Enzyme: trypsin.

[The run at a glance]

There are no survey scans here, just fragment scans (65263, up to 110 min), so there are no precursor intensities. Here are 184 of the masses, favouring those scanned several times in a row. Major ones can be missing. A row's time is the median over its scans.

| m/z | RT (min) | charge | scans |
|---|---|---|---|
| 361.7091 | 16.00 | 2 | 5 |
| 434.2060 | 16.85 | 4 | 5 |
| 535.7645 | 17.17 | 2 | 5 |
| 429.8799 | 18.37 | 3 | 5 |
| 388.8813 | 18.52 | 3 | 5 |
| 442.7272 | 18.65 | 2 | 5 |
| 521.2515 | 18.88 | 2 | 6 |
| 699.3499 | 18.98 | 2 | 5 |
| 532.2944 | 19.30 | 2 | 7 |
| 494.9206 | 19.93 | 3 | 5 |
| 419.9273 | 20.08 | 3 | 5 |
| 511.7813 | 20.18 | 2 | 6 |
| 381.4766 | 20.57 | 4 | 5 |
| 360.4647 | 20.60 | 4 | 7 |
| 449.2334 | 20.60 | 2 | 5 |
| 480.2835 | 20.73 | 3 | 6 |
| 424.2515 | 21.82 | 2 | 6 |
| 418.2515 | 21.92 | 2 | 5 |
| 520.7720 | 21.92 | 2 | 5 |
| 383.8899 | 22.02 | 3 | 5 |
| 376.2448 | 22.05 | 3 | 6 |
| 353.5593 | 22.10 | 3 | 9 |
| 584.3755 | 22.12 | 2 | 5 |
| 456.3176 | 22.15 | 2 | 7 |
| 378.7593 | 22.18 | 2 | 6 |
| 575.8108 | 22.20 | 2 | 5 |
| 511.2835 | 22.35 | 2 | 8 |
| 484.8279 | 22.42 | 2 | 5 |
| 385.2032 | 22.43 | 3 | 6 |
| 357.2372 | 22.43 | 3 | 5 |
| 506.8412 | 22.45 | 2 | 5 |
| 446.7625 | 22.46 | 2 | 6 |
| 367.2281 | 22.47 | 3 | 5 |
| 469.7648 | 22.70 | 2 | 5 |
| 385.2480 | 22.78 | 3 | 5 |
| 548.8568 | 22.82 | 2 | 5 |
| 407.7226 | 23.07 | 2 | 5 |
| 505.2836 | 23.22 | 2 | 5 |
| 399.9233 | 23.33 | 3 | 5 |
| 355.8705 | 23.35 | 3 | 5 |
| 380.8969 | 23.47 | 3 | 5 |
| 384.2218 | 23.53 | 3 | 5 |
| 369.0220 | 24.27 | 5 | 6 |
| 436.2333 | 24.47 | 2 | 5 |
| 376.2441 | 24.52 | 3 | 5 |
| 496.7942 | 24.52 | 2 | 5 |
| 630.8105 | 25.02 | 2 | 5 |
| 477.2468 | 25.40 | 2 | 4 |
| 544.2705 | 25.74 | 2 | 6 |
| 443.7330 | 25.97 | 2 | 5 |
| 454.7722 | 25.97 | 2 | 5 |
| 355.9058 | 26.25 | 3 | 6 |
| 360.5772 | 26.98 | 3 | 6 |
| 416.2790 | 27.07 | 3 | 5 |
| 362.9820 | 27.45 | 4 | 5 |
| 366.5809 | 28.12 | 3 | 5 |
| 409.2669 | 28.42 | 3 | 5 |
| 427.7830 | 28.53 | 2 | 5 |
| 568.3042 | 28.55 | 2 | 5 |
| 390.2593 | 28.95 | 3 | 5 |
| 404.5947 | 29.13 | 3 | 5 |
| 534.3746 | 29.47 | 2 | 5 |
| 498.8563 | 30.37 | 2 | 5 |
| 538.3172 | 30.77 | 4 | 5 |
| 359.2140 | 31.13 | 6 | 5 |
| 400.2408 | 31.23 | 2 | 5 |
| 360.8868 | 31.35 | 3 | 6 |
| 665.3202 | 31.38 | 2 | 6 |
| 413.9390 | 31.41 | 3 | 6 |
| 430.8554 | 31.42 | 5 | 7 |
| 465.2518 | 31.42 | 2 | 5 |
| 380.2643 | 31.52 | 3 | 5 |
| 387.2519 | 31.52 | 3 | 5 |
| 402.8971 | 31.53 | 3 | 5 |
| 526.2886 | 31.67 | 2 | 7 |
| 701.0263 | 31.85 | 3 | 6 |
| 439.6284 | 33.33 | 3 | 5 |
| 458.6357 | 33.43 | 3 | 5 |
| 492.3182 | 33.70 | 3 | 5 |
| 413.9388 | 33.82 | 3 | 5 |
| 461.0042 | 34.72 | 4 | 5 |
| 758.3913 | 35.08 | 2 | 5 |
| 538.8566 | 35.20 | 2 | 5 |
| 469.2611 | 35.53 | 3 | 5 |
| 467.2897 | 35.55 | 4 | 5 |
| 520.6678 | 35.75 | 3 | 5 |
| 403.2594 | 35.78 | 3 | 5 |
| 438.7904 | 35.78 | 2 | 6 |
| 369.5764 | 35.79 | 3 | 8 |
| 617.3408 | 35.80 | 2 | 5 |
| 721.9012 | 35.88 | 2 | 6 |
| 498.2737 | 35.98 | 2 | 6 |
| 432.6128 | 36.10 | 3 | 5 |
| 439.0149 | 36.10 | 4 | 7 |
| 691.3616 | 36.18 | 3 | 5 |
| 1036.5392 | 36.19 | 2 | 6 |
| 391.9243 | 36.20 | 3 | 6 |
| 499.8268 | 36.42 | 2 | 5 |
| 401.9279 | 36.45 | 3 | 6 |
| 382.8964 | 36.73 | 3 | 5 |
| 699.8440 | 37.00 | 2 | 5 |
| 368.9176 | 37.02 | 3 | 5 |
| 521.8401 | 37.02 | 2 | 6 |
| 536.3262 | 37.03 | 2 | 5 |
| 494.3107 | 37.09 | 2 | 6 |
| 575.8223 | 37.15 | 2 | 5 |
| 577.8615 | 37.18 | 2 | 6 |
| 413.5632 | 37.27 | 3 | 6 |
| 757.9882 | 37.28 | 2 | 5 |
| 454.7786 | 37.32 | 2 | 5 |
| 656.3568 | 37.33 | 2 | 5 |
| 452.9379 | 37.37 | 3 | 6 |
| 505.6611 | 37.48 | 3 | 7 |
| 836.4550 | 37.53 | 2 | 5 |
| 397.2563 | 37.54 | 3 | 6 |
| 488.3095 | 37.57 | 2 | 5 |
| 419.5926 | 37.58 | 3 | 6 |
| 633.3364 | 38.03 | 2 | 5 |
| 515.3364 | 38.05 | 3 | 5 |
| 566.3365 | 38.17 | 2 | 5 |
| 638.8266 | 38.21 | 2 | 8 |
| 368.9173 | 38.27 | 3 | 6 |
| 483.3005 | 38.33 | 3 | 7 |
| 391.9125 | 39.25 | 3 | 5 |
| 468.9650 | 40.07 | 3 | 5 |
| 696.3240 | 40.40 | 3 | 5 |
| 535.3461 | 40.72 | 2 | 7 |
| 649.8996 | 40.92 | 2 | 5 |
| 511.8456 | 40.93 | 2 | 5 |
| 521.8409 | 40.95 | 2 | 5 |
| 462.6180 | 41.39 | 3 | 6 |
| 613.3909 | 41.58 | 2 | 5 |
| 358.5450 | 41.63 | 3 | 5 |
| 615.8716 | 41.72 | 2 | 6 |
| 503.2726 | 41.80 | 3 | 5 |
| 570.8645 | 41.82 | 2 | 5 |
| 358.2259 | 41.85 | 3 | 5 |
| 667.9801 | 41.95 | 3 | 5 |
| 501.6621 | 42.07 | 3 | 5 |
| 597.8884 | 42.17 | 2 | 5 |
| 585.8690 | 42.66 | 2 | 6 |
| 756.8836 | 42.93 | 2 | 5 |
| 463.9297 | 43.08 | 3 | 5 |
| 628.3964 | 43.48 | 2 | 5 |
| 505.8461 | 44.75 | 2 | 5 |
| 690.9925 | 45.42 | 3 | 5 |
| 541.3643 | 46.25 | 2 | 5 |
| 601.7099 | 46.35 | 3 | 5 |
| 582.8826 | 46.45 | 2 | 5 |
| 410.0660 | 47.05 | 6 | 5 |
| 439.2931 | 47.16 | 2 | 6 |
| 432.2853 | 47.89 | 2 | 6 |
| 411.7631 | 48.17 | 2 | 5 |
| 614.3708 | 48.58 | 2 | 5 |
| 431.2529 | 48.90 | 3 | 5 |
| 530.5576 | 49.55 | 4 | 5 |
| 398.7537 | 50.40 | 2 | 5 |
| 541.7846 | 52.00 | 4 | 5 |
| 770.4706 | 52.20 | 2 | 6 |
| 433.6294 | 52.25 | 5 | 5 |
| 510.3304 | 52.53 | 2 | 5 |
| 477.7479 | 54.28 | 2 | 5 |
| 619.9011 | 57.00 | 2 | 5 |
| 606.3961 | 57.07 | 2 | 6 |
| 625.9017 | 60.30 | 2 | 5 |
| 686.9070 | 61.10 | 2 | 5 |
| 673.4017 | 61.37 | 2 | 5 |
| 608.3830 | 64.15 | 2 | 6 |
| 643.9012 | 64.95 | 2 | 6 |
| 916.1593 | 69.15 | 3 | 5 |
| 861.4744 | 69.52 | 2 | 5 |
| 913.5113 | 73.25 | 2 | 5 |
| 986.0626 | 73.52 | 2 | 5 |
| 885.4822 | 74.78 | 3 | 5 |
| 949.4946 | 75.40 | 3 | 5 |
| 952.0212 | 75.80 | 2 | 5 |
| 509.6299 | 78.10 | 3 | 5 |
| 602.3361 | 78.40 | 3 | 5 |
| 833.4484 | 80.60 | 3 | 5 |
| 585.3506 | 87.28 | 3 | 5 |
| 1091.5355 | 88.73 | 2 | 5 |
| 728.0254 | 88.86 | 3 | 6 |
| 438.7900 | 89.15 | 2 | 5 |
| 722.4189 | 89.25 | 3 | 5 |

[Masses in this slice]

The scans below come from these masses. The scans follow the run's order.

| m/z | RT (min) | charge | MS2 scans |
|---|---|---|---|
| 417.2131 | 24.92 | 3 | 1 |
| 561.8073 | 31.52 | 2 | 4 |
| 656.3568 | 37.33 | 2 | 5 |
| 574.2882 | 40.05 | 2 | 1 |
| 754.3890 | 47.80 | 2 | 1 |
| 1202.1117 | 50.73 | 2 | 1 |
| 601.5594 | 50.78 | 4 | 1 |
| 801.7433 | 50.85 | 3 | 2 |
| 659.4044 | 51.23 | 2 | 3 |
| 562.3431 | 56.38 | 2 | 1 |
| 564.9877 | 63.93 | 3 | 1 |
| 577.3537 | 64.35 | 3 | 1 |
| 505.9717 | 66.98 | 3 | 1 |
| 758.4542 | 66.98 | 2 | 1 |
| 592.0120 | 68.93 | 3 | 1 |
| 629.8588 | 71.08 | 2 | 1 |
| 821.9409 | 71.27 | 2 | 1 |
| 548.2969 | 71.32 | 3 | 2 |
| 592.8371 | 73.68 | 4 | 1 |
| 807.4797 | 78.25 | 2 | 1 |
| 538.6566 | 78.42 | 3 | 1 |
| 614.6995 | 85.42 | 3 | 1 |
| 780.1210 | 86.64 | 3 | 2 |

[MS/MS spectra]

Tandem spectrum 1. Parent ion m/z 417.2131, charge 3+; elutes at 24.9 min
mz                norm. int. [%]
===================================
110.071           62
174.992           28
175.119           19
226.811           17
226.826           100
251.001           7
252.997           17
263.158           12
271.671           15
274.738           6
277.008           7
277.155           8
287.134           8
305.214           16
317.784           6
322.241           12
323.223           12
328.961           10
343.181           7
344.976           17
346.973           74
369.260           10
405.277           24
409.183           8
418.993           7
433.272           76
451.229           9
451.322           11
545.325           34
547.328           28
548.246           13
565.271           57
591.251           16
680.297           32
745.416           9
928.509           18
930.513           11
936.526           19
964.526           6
Peak identities:
| m/z | ion |
|---|---|
| 175.119 | y1 |
| 451.229 | y3 |
| 565.271 | y4 |
| 680.297 | y5 |
| 409.183 | y6++ |
| 433.272 | b1 |
| 343.181 | b3++ |
| 287.134 | y2-NH3 |
| 548.246 | y4-NH3 |
| 277.155 | b2-NH3++ |
| 405.277 | a1 |
| 110.071 | H immonium |
| 305.214 | cleaved tag |
Candidate: [+304.2071]-QHN[+0.9840]NFER [0.99]

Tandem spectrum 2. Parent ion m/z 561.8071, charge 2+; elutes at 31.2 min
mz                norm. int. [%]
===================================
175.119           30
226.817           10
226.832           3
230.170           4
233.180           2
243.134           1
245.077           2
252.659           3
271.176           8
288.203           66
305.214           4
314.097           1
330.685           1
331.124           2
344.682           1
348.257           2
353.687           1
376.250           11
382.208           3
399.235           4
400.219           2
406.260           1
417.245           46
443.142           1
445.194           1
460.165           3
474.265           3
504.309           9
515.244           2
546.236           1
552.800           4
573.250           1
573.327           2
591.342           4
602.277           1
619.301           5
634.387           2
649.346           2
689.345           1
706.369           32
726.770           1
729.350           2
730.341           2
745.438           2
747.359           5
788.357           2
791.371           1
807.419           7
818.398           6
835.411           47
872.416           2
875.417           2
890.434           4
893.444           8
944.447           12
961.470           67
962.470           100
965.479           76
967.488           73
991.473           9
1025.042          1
Peak identities:
| m/z | ion |
|---|---|
| 175.119 | y1 |
| 288.203 | y2 |
| 417.245 | y3 |
| 619.301 | y5 |
| 747.359 | y6 |
| 376.250 | b1 |
| 504.309 | b2 |
| 591.342 | b3 |
| 706.369 | b4 |
| 835.411 | b5 |
| 271.176 | y2-NH3 |
| 399.235 | y3-H2O |
| 400.219 | y3-NH3 |
| 515.244 | y4-NH3 |
| 602.277 | y5-NH3 |
| 729.350 | y6-H2O |
| 730.341 | y6-NH3 |
| 573.327 | b3-H2O |
| 689.345 | b4-NH3 |
| 348.257 | a1 |
| 807.419 | a5 |
| 552.800 | prec-H2O++ |
| 243.134 | int. EL |
| 245.077 | int. DE |
| 331.124 | int. QSD |
| 445.194 | int. SDEL |
| 460.165 | int. QSDE |
| 305.214 | cleaved tag |
Candidate: [+304.2071]-AQSDELR [0.99]

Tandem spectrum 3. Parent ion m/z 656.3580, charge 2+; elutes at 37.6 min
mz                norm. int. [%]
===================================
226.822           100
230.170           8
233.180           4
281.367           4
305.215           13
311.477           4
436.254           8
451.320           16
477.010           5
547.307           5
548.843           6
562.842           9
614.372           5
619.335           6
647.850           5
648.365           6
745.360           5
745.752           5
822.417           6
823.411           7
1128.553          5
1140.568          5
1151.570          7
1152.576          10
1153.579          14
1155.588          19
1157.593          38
Peak identities: no assignments
Candidate: no peptide assigned

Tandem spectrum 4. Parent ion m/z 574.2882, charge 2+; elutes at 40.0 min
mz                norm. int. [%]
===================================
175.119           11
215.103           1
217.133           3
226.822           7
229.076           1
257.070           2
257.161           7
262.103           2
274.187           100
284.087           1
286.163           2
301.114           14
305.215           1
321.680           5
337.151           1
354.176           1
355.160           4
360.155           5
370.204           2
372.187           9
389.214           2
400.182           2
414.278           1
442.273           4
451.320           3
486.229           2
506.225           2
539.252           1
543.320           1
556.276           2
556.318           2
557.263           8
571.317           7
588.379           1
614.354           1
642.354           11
Peak identities:
| m/z | ion |
|---|---|
| 262.103 | y2 |
| 506.225 | y4 |
| 442.273 | b1 |
| 571.317 | b2 |
| 642.354 | b3 |
| 370.204 | b4++ |
| 414.278 | a1 |
| 543.320 | a2 |
| 614.354 | a3 |
| 305.215 | cleaved tag |
Candidate: [+304.2071]-HEAPFDQ [0.90]

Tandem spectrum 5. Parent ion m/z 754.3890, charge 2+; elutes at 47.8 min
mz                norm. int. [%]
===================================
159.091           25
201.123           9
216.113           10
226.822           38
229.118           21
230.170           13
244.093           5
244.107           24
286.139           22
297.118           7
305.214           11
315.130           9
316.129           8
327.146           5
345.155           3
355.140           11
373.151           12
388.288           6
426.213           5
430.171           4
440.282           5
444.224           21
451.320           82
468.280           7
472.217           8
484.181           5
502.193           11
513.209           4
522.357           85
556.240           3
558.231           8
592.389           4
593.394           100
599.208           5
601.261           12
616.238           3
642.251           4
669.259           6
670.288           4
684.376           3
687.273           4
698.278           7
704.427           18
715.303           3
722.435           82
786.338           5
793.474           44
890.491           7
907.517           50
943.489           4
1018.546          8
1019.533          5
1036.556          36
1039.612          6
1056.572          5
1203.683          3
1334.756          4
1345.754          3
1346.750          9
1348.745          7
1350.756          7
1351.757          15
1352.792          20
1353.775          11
Peak identities:
| m/z | ion |
|---|---|
| 451.320 | y1 |
| 522.357 | y2 |
| 593.394 | y3 |
| 722.435 | y4 |
| 793.474 | y5 |
| 907.517 | y6 |
| 1036.556 | y7 |
| 229.118 | b2 |
| 286.139 | b3 |
| 472.217 | b4 |
| 601.261 | b5 |
| 715.303 | b6 |
| 786.338 | b7 |
| 704.427 | y4-H2O |
| 890.491 | y6-NH3 |
| 1018.546 | y7-H2O |
| 1019.533 | y7-NH3 |
| 698.278 | b6-NH3 |
| 201.123 | a2 |
| 444.224 | a4 |
| 216.113 | int. GW-CO |
| 244.093 | int. EN |
| 244.107 | int. GW |
| 297.118 | int. ENA-H2O |
| 315.130 | int. ENA |
| 316.129 | int. WE |
| 355.140 | int. EGW-H2O |
| 373.151 | int. EGW |
| 430.171 | int. WEN |
| 502.193 | int. EGWE |
| 159.091 | W immonium |
| 305.214 | cleaved tag |
Candidate: VEGWENAEAAK[+304.2071] [0.99]

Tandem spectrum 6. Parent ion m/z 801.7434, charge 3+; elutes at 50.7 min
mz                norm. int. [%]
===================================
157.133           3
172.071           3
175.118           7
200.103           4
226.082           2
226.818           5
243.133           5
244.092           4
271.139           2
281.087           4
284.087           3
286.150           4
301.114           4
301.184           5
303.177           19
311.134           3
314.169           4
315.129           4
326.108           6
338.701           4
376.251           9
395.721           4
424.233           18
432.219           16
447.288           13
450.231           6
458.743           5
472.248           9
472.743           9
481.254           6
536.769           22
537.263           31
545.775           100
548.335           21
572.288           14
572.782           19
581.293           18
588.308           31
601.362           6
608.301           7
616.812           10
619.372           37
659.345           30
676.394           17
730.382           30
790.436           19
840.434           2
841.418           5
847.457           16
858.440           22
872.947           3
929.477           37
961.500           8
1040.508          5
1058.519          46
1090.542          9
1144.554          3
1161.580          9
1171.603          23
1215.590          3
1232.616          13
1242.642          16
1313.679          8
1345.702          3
Peak identities:
| m/z | ion |
|---|---|
| 175.118 | y1 |
| 303.177 | y2 |
| 432.219 | y3 |
| 588.308 | y5 |
| 659.345 | y6 |
| 730.382 | y7 |
| 858.440 | y8 |
| 929.477 | y9 |
| 1058.519 | y10 |
| 1171.603 | y11 |
| 1242.642 | y12 |
| 1313.679 | y13 |
| 376.251 | b1 |
| 447.288 | b2 |
| 548.335 | b3 |
| 619.372 | b4 |
| 676.394 | b5 |
| 790.436 | b6 |
| 847.457 | b7 |
| 961.500 | b8 |
| 1090.542 | b9 |
| 1161.580 | b10 |
| 1232.616 | b11 |
| 1345.702 | b12 |
| 286.150 | y2-NH3 |
| 840.434 | y8-H2O |
| 841.418 | y8-NH3 |
| 1040.508 | y10-H2O |
| 601.362 | b4-H2O |
| 1144.554 | b10-NH3 |
| 1215.590 | b11-NH3 |
| 172.071 | int. GN |
| 200.103 | int. AQ |
| 226.082 | int. NE-H2O |
| 243.133 | int. IE |
| 244.092 | int. NE |
| 271.139 | int. AQA |
| 301.114 | int. GNE |
| 314.169 | int. AIE |
| 315.129 | int. NEA |
Candidate: [+304.2071]-AATAGNGNEAAIEAQAAGVEQR [0.99]

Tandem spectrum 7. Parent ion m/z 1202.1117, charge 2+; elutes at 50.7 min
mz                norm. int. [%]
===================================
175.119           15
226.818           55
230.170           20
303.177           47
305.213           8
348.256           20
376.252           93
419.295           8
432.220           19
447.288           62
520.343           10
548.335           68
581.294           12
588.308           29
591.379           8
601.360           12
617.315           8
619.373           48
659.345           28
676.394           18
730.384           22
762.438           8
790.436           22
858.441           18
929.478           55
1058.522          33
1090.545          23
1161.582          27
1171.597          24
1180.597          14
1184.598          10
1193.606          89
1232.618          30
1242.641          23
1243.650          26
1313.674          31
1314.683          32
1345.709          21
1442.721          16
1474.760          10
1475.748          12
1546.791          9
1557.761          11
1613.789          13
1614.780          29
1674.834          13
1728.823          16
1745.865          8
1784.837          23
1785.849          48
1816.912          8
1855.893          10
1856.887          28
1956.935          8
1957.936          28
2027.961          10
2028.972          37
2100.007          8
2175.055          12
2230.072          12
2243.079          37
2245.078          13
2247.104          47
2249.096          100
The same neutral mass as scan 6, in a different charge state and at about the same time. Shared peaks include that scan's y6, y7, y8, y9, y10, y11, y12 and y13.
Peak identities:
| m/z | ion |
|---|---|
| 175.119 | y1 |
| 303.177 | y2 |
| 432.220 | y3 |
| 588.308 | y5 |
| 659.345 | y6 |
| 730.384 | y7 |
| 858.441 | y8 |
| 929.478 | y9 |
| 1058.522 | y10 |
| 1171.597 | y11 |
| 1242.641 | y12 |
| 1313.674 | y13 |
| 1442.721 | y14 |
| 1613.789 | y16 |
| 1784.837 | y18 |
| 1855.893 | y19 |
| 1956.935 | y20 |
| 2027.961 | y21 |
| 376.252 | b1 |
| 447.288 | b2 |
| 548.335 | b3 |
| 619.373 | b4 |
| 676.394 | b5 |
| 790.436 | b6 |
| 1090.545 | b9 |
| 1161.582 | b10 |
| 1232.618 | b11 |
| 1345.709 | b12 |
| 601.360 | b4-H2O |
| 348.256 | a1 |
| 419.295 | a2 |
| 520.343 | a3 |
| 591.379 | a4 |
| 762.438 | a6 |
| 1193.606 | prec-NH3++ |
| 305.213 | cleaved tag |
| 1243.650 | y12 13C |
| 1314.683 | y13 13C |
| 1785.849 | y18 13C |
Candidate: [+304.2071]-AATAGNGNEAAIEAQAAGVEQR [0.99]

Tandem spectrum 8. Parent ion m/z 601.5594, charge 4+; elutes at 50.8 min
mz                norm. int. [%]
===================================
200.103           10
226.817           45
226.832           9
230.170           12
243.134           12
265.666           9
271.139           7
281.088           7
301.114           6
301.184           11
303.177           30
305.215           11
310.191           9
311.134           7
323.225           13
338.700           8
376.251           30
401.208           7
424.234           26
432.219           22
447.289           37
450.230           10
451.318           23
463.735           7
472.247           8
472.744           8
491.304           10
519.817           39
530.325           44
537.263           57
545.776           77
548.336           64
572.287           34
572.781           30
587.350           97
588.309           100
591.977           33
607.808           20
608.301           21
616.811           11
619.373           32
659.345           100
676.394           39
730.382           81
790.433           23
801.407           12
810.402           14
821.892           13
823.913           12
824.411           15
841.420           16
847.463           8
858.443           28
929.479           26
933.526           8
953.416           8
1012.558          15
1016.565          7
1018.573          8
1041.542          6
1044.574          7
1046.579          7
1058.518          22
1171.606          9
The same neutral mass as scan 6, in a different charge state and at about the same time. The peaks in common include scan 6's y3, y5, y6, y7, y8, y9, y10 and y11.
Peak identities:
| m/z | ion |
|---|---|
| 303.177 | y2 |
| 432.219 | y3 |
| 588.309 | y5 |
| 659.345 | y6 |
| 730.382 | y7 |
| 858.443 | y8 |
| 929.479 | y9 |
| 1058.518 | y10 |
| 1171.606 | y11 |
| 376.251 | b1 |
| 447.289 | b2 |
| 548.336 | b3 |
| 619.373 | b4 |
| 676.394 | b5 |
| 790.433 | b6 |
| 847.463 | b7 |
| 841.420 | y8-NH3 |
| 530.325 | b3-H2O |
| 200.103 | int. AQ |
| 243.134 | int. IE |
| 271.139 | int. AQA |
| 301.114 | int. GNE |
| 305.215 | cleaved tag |
Candidate: [+304.2071]-AATAGNGNEAAIEAQAAGVEQR [0.99]

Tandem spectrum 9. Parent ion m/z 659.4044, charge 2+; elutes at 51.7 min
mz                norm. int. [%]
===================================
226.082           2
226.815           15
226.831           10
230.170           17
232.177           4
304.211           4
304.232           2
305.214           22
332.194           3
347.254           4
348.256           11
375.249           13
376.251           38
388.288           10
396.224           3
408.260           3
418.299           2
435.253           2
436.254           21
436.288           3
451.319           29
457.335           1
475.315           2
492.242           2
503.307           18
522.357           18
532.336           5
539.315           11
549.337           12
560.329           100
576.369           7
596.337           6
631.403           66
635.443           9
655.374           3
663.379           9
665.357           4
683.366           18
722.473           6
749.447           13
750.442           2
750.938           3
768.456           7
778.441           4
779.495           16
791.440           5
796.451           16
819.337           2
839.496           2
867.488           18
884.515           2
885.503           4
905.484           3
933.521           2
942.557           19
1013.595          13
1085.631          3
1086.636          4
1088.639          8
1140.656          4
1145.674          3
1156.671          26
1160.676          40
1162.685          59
Peak identities:
| m/z | ion |
|---|---|
| 451.319 | y1 |
| 522.357 | y2 |
| 635.443 | y3 |
| 722.473 | y4 |
| 779.495 | y5 |
| 942.557 | y6 |
| 376.251 | b1 |
| 539.315 | b2 |
| 596.337 | b3 |
| 683.366 | b4 |
| 796.451 | b5 |
| 867.488 | b6 |
| 665.357 | b4-H2O |
| 778.441 | b5-H2O |
| 348.256 | a1 |
| 655.374 | a4 |
| 768.456 | a5 |
| 839.496 | a6 |
| 305.214 | cleaved tag |
Candidate: [+304.2071]-AYGSLAK[+304.2071] [0.99]
Likely co-fragmented peptide: [+304.2071]-MINQNETMTSK[+304.2071]PNSK[+304.2071], charge 4, m/z 659.61; its peaks: b2 549.337, b3 663.379, y4 749.447, b4 791.440, b5 905.484

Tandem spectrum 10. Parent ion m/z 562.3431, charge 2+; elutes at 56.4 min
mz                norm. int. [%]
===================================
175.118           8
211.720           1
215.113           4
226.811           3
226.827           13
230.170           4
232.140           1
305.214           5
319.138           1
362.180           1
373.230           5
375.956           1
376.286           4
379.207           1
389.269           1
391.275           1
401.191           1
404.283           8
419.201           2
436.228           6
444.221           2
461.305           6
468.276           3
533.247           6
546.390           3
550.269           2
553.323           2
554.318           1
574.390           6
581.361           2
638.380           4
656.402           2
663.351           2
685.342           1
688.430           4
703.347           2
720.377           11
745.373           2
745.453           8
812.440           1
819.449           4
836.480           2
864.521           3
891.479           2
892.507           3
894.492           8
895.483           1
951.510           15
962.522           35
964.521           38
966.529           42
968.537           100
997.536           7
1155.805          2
Peak identities:
| m/z | ion |
|---|---|
| 175.118 | y1 |
| 656.402 | y6 |
| 468.276 | b1 |
| 581.361 | b2 |
| 638.380 | b3 |
| 836.480 | b5 |
| 305.214 | cleaved tag |
Candidate: [+304.2071]-YLGPTIR [0.85]
Likely co-fragmented peptide: [+304.2071]-VGINGFGR, charge 2, m/z 562.33; its peaks: y2 232.140, y3 379.207, y4 436.228, b2 461.305, y5 550.269, b3 574.390, y6 663.351, b4 688.430, y7 720.377, b5 745.453

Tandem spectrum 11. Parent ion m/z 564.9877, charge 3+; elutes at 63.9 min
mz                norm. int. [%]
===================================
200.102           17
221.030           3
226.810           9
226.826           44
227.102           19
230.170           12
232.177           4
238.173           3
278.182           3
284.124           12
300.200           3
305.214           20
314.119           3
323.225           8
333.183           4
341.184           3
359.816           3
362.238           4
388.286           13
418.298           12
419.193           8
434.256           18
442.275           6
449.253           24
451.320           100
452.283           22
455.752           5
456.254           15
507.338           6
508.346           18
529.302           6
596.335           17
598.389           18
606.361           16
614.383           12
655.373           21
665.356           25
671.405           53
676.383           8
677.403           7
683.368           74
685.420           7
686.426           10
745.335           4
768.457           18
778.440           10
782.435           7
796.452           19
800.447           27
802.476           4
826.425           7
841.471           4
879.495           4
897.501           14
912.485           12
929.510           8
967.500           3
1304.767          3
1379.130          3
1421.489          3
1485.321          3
Peak identities:
| m/z | ion |
|---|---|
| 451.320 | y1 |
| 614.383 | y2 |
| 671.405 | y3 |
| 800.447 | y4 |
| 897.501 | y5 |
| 449.253 | y5++ |
| 452.283 | b1 |
| 596.335 | b3 |
| 683.368 | b4 |
| 796.452 | b5 |
| 782.435 | y4-H2O |
| 879.495 | y5-H2O |
| 665.356 | b4-H2O |
| 778.440 | b5-H2O |
| 655.373 | a4 |
| 768.457 | a5 |
| 227.102 | int. PE |
| 284.124 | int. PEG |
| 305.214 | cleaved tag |
Candidate: [+304.2071]-FSGSIPEGYK[+304.2071] [0.99]

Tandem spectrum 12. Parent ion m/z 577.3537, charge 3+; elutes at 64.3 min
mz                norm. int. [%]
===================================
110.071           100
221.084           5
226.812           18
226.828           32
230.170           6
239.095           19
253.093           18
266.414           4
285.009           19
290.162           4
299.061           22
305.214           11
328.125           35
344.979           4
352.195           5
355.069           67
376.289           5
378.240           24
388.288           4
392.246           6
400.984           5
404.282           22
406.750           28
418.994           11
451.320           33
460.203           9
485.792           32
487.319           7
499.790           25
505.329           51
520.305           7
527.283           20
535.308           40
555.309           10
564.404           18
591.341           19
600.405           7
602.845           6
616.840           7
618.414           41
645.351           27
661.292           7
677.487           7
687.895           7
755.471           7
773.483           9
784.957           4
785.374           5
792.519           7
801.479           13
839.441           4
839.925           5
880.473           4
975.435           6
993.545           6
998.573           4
Peak identities:
| m/z | ion |
|---|---|
| 451.320 | y1 |
| 564.404 | y2 |
| 677.487 | y3 |
| 792.519 | y4 |
| 520.305 | b2 |
| 591.341 | b3 |
| 801.479 | b5 |
| 527.283 | b7++ |
| 773.483 | a5 |
| 110.071 | H immonium |
| 305.214 | cleaved tag |
Candidate: [+304.2071]-QSAPLHDLLK[+304.2071] [0.98]

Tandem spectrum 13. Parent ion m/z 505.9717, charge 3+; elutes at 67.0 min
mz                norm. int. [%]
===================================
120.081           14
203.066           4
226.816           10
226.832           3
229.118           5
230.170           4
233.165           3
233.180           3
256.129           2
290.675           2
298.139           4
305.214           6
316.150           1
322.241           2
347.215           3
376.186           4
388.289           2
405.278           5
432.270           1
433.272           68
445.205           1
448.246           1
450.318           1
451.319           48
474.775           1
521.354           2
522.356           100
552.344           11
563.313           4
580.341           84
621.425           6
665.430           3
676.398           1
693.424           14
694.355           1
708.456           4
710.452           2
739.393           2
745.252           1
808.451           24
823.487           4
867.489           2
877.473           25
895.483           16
Peak identities:
| m/z | ion |
|---|---|
| 451.319 | y1 |
| 522.356 | y2 |
| 621.425 | y3 |
| 708.456 | y4 |
| 823.487 | y5 |
| 433.272 | b1 |
| 580.341 | b2 |
| 693.424 | b3 |
| 808.451 | b4 |
| 895.483 | b5 |
| 563.313 | b2-NH3 |
| 676.398 | b3-NH3 |
| 877.473 | b5-H2O |
| 405.278 | a1 |
| 552.344 | a2 |
| 665.430 | a3 |
| 867.489 | a5 |
| 203.066 | int. DS |
| 229.118 | int. LD |
| 298.139 | int. LDS-H2O |
| 316.150 | int. LDS |
| 376.186 | int. FLD |
| 120.081 | F immonium |
| 305.214 | cleaved tag |
Candidate: [+304.2071]-QFLDSVAK[+304.2071] [0.99]

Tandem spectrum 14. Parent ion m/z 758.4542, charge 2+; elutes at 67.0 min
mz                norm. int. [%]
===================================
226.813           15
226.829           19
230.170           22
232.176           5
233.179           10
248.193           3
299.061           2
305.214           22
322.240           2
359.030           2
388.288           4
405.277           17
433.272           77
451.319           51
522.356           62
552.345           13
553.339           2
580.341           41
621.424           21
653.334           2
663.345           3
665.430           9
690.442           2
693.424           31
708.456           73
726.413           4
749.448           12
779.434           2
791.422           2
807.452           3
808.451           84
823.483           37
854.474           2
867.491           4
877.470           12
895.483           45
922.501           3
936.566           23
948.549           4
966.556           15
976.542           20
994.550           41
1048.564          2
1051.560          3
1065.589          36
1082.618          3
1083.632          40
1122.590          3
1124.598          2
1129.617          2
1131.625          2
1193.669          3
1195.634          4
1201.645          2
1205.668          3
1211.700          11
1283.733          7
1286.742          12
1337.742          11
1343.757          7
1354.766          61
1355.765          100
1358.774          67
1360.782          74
The same neutral mass as scan 13, at another charge and at about the same time. The peaks in common include that scan's b3, b4, b5, y1, y2, y3, y4 and y5.
Peak identities:
| m/z | ion |
|---|---|
| 451.319 | y1 |
| 522.356 | y2 |
| 621.424 | y3 |
| 708.456 | y4 |
| 823.483 | y5 |
| 936.566 | y6 |
| 1083.632 | y7 |
| 433.272 | b1 |
| 580.341 | b2 |
| 693.424 | b3 |
| 808.451 | b4 |
| 895.483 | b5 |
| 994.550 | b6 |
| 1065.589 | b7 |
| 690.442 | y4-H2O |
| 791.422 | b4-NH3 |
| 877.470 | b5-H2O |
| 976.542 | b6-H2O |
| 1048.564 | b7-NH3 |
| 405.277 | a1 |
| 552.345 | a2 |
| 665.430 | a3 |
| 867.491 | a5 |
| 966.556 | a6 |
| 749.448 | prec-H2O++ |
| 305.214 | cleaved tag |
Candidate: [+304.2071]-QFLDSVAK[+304.2071] [0.99]

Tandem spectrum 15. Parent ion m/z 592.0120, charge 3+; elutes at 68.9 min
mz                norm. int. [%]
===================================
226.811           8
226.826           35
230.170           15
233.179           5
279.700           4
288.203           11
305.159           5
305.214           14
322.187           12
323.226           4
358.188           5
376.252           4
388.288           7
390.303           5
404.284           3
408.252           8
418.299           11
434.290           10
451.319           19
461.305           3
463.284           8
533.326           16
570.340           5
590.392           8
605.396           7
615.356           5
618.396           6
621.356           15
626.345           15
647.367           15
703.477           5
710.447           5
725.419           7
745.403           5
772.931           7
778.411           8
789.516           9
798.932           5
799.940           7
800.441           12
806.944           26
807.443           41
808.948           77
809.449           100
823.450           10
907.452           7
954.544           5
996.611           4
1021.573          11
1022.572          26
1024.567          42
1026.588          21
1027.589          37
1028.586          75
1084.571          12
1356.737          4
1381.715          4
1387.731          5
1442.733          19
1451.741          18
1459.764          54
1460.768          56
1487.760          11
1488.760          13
Peak identities:
| m/z | ion |
|---|---|
| 434.290 | y4++ |
| 996.611 | y5 |
| 621.356 | y7++ |
| 1356.737 | y8 |
| 418.299 | b1 |
| 533.326 | b2 |
| 647.367 | b3 |
| 778.411 | b4 |
| 907.452 | b5 |
| 590.392 | y2-NH3 |
| 703.477 | y3-NH3 |
| 390.303 | a1 |
| 305.214 | cleaved tag |
Candidate: [+304.2071]-IDNMEFLK[+304.2071]R [0.90]

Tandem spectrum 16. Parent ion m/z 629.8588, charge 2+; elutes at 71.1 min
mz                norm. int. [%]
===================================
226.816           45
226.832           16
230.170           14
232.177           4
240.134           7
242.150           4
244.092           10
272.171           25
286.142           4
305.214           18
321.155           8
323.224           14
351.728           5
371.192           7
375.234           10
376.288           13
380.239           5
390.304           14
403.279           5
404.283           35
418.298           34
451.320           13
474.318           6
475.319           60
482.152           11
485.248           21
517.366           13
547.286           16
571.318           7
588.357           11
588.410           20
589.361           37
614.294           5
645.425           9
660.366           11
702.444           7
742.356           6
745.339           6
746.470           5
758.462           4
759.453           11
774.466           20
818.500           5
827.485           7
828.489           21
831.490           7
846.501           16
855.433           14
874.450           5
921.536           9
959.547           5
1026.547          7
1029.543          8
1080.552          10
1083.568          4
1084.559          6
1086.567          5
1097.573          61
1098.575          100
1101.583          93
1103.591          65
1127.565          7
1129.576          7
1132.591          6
Peak identities:
| m/z | ion |
|---|---|
| 485.248 | y3 |
| 614.294 | y4 |
| 742.356 | y5 |
| 855.433 | y6 |
| 404.283 | b1 |
| 517.366 | b2 |
| 645.425 | b3 |
| 774.466 | b4 |
| 921.536 | b5 |
| 321.155 | y2-NH3 |
| 376.288 | a1 |
| 746.470 | a4 |
| 305.214 | cleaved tag |
Candidate: [+304.2071]-VLQEFYR [0.90]

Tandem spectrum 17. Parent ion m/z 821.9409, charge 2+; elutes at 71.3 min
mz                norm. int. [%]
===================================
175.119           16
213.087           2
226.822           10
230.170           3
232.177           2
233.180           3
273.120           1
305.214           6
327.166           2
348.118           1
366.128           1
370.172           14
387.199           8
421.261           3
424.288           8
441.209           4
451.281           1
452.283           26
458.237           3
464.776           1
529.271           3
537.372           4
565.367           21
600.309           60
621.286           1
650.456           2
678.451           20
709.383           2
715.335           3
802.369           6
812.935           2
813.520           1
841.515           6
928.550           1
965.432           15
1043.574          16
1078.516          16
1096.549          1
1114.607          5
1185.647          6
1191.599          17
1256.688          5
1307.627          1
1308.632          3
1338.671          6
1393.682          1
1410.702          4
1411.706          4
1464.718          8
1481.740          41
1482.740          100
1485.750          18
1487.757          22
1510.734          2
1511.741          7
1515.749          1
Peak identities:
| m/z | ion |
|---|---|
| 175.119 | y1 |
| 387.199 | y3 |
| 458.237 | y4 |
| 529.271 | y5 |
| 600.309 | y6 |
| 715.335 | y7 |
| 802.369 | y8 |
| 965.432 | y9 |
| 1078.516 | y10 |
| 1191.599 | y11 |
| 452.283 | b1 |
| 565.367 | b2 |
| 678.451 | b3 |
| 841.515 | b4 |
| 928.550 | b5 |
| 1043.574 | b6 |
| 1114.607 | b7 |
| 1185.647 | b8 |
| 1256.688 | b9 |
| 273.120 | y2-NH3 |
| 370.172 | y3-NH3 |
| 441.209 | y4-NH3 |
| 424.288 | a1 |
| 537.372 | a2 |
| 650.456 | a3 |
| 813.520 | a4 |
| 812.935 | prec-H2O++ |
| 213.087 | int. PD |
| 348.118 | int. YSD-H2O |
| 366.128 | int. YSD |
| 305.214 | cleaved tag |
Candidate: [+304.2071]-FIIYSDAAAPDR [0.99]

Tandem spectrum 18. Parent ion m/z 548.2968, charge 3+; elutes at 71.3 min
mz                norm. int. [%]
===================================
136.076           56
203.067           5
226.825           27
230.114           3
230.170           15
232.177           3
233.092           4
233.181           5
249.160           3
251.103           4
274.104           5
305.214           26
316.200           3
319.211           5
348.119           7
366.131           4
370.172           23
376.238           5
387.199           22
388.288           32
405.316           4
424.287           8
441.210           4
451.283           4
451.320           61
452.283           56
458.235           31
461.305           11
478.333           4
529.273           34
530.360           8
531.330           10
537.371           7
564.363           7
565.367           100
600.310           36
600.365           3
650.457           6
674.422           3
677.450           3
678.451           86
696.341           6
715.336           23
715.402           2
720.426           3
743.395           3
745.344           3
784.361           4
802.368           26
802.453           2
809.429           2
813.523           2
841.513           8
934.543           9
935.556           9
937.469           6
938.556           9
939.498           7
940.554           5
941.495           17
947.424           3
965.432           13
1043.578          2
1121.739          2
Same neutral mass as scan 17, in a different charge state and at about the same time. Recurring here: that scan's b6, y3, y4, y5, y6, y7, y8 and y9.
Peak identities:
| m/z | ion |
|---|---|
| 387.199 | y3 |
| 458.235 | y4 |
| 529.273 | y5 |
| 600.310 | y6 |
| 715.336 | y7 |
| 802.368 | y8 |
| 965.432 | y9 |
| 452.283 | b1 |
| 565.367 | b2 |
| 678.451 | b3 |
| 841.513 | b4 |
| 1043.578 | b6 |
| 370.172 | y3-NH3 |
| 441.210 | y4-NH3 |
| 784.361 | y8-H2O |
| 947.424 | y9-H2O |
| 424.287 | a1 |
| 537.371 | a2 |
| 650.457 | a3 |
| 813.523 | a4 |
| 203.067 | int. SD |
| 233.092 | int. YS-H2O |
| 251.103 | int. YS |
| 274.104 | int. SDA |
| 348.119 | int. YSD-H2O |
| 366.131 | int. YSD |
| 136.076 | Y immonium |
| 305.214 | cleaved tag |
Candidate: [+304.2071]-FIIYSDAAAPDR [0.99]

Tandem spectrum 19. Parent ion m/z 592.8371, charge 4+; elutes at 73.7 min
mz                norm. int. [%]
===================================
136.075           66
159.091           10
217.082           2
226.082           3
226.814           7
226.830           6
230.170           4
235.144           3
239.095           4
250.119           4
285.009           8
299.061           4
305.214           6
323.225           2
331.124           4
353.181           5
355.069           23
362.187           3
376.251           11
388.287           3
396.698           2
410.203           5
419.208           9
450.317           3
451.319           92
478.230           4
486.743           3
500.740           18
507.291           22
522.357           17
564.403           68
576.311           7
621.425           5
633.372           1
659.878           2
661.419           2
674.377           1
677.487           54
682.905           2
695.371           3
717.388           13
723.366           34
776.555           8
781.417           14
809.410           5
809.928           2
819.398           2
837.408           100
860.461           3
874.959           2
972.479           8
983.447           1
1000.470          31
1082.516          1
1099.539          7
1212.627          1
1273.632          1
Peak identities:
| m/z | ion |
|---|---|
| 451.319 | y1 |
| 522.357 | y2 |
| 621.425 | y3 |
| 376.251 | b1 |
| 661.419 | b4 |
| 659.878 | b10++ |
| 717.388 | b11++ |
| 781.417 | b12++ |
| 159.091 | W immonium |
| 305.214 | cleaved tag |
Candidate: [+304.2071]-AIATPDRAAFDQWVAK[+304.2071] [0.99]
Likely co-fragmented peptide: [+304.2071]-AMSENYVLLK[+304.2071], charge 3, m/z 592.68; its peaks: b2 507.291, y2 564.403, y3 677.487, b4 723.366, y4 776.555, b5 837.408, b6 1000.470, b7 1099.539, b8 1212.627

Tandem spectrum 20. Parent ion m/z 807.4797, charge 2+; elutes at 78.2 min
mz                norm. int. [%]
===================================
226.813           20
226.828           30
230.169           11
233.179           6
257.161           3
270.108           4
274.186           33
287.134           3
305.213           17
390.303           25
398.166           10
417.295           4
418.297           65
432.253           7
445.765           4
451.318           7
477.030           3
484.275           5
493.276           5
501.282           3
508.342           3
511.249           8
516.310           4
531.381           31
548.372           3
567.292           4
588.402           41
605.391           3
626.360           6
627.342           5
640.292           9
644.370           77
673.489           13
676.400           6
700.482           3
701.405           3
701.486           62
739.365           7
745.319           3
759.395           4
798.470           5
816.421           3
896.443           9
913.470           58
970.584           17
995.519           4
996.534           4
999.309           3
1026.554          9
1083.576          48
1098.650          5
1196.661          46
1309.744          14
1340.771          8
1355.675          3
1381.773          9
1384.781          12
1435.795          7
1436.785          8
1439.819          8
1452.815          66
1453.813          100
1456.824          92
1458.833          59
Peak identities:
| m/z | ion |
|---|---|
| 274.186 | y2 |
| 516.310 | y4 |
| 644.370 | y5 |
| 759.395 | y6 |
| 816.421 | y7 |
| 913.470 | y8 |
| 1026.554 | y9 |
| 1083.576 | y10 |
| 1196.661 | y11 |
| 418.297 | b1 |
| 531.381 | b2 |
| 588.402 | b3 |
| 701.486 | b4 |
| 970.584 | b7 |
| 1098.650 | b8 |
| 1340.771 | b10 |
| 257.161 | y2-NH3 |
| 626.360 | y5-H2O |
| 627.342 | y5-NH3 |
| 896.443 | y8-NH3 |
| 390.303 | a1 |
| 673.489 | a4 |
| 798.470 | prec-H2O++ |
| 270.108 | int. PGD |
| 398.166 | int. PGDQ |
| 511.249 | int. PGDQI |
| 640.292 | int. PGDQIE |
| 305.213 | cleaved tag |
Candidate: [+304.2071]-LIGLPGDQIEVR [0.99]

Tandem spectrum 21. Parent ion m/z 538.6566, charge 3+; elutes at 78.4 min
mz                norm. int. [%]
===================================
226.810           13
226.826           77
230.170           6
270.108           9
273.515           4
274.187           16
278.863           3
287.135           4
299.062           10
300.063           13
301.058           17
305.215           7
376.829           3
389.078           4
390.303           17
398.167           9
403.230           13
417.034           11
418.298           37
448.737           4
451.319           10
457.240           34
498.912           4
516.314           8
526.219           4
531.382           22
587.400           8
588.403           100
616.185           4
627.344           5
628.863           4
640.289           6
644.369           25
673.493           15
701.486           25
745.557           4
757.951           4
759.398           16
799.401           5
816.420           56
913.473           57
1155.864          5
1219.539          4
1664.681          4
Same neutral mass as scan 20, at another charge and at about the same time. Recurring here: that scan's b3, b4, y2, y4, y5, y6, y7 and y8.
Peak identities:
| m/z | ion |
|---|---|
| 274.187 | y2 |
| 403.230 | y3 |
| 516.314 | y4 |
| 644.369 | y5 |
| 759.398 | y6 |
| 816.420 | y7 |
| 913.473 | y8 |
| 457.240 | y8++ |
| 418.298 | b1 |
| 531.382 | b2 |
| 588.403 | b3 |
| 701.486 | b4 |
| 627.344 | y5-NH3 |
| 390.303 | a1 |
| 673.493 | a4 |
| 270.108 | int. PGD |
| 398.167 | int. PGDQ |
| 640.289 | int. PGDQIE |
| 305.215 | cleaved tag |
Candidate: [+304.2071]-LIGLPGDQIEVR [0.99]

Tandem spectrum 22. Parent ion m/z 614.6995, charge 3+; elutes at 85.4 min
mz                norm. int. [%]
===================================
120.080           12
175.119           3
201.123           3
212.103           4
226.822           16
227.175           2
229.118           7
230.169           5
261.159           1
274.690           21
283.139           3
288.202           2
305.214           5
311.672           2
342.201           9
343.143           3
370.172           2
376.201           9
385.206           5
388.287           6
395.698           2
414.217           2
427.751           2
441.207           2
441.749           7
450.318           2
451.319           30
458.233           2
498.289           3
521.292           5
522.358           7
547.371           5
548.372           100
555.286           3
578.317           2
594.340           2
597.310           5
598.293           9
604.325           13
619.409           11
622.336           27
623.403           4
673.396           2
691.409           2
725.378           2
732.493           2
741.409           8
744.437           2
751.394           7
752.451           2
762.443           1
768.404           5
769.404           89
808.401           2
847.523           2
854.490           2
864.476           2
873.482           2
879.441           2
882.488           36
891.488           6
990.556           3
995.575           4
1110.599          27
Peak identities:
| m/z | ion |
|---|---|
| 451.319 | y1 |
| 548.372 | y2 |
| 274.690 | y2++ |
| 619.409 | y3 |
| 732.493 | y4 |
| 847.523 | y5 |
| 521.292 | b2 |
| 622.336 | b3 |
| 769.404 | b4 |
| 882.488 | b5 |
| 995.575 | b6 |
| 1110.599 | b7 |
| 604.325 | b3-H2O |
| 751.394 | b4-H2O |
| 864.476 | b5-H2O |
| 594.340 | a3 |
| 741.409 | a4 |
| 854.490 | a5 |
| 201.123 | int. LD-CO |
| 227.175 | int. IL |
| 229.118 | int. LD |
| 261.159 | int. FI |
| 342.201 | int. ILD |
| 120.080 | F immonium |
| 305.214 | cleaved tag |
Candidate: [+304.2071]-SETFILDLAPK[+304.2071] [0.99]

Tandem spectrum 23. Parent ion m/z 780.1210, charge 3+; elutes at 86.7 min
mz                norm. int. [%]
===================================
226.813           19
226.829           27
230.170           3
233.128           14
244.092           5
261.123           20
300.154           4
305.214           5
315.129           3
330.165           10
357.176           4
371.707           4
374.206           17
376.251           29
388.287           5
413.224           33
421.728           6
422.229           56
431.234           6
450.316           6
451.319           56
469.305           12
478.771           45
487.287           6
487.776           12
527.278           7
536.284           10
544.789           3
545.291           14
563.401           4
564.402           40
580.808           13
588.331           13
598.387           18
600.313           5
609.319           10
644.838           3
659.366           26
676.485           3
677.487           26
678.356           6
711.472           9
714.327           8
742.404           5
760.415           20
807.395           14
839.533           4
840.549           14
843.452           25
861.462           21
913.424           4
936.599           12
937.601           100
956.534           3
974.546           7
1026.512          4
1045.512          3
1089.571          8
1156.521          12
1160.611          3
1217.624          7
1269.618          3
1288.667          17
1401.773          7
Peak identities:
| m/z | ion |
|---|---|
| 451.319 | y1 |
| 564.402 | y2 |
| 677.487 | y3 |
| 840.549 | y4 |
| 937.601 | y5 |
| 469.305 | y5++ |
| 376.251 | b1 |
| 588.331 | b3 |
| 659.366 | b4 |
| 760.415 | b5 |
| 861.462 | b6 |
| 974.546 | b7 |
| 1089.571 | b8 |
| 1160.611 | b9 |
| 1217.624 | b10 |
| 1288.667 | b11 |
| 742.404 | b5-H2O |
| 843.452 | b6-H2O |
| 956.534 | b7-H2O |
| 233.128 | int. PY-CO |
| 244.092 | int. DAG |
| 261.123 | int. PY |
| 300.154 | int. IDA |
| 315.129 | int. DAGA |
| 330.165 | int. TID |
| 357.176 | int. IDAG |
| 374.206 | int. IPY |
| 487.287 | int. IPYL |
| 305.214 | cleaved tag |
Candidate: [+304.2071]-APN[+0.9840]ATTIDAGAIPYLLK[+304.2071] [0.98]

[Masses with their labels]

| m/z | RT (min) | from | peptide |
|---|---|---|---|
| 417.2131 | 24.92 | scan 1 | [+304.2071]-QHN[+0.9840]NFER |
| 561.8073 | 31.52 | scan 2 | [+304.2071]-AQSDELR |
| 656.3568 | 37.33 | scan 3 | unknown |
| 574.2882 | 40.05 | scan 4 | [+304.2071]-HEAPFDQ |
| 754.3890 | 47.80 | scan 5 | VEGWENAEAAK[+304.2071] |
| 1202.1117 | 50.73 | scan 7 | [+304.2071]-AATAGNGNEAAIEAQAAGVEQR |
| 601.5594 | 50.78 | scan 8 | [+304.2071]-AATAGNGNEAAIEAQAAGVEQR |
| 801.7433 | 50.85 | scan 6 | [+304.2071]-AATAGNGNEAAIEAQAAGVEQR |
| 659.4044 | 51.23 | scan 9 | [+304.2071]-AYGSLAK[+304.2071] |
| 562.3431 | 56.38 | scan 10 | [+304.2071]-YLGPTIR |
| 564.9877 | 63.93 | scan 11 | [+304.2071]-FSGSIPEGYK[+304.2071] |
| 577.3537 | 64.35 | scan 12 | [+304.2071]-QSAPLHDLLK[+304.2071] |
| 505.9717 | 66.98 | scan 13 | [+304.2071]-QFLDSVAK[+304.2071] |
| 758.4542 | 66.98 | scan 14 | [+304.2071]-QFLDSVAK[+304.2071] |
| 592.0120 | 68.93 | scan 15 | [+304.2071]-IDNMEFLK[+304.2071]R |
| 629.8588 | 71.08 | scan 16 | [+304.2071]-VLQEFYR |
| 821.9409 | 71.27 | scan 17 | [+304.2071]-FIIYSDAAAPDR |
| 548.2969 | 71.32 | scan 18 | [+304.2071]-FIIYSDAAAPDR |
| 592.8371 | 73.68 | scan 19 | [+304.2071]-AIATPDRAAFDQWVAK[+304.2071] |
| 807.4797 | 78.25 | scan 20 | [+304.2071]-LIGLPGDQIEVR |
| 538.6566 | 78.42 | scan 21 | [+304.2071]-LIGLPGDQIEVR |
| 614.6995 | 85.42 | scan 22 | [+304.2071]-SETFILDLAPK[+304.2071] |
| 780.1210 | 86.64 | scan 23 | [+304.2071]-APN[+0.9840]ATTIDAGAIPYLLK[+304.2071] |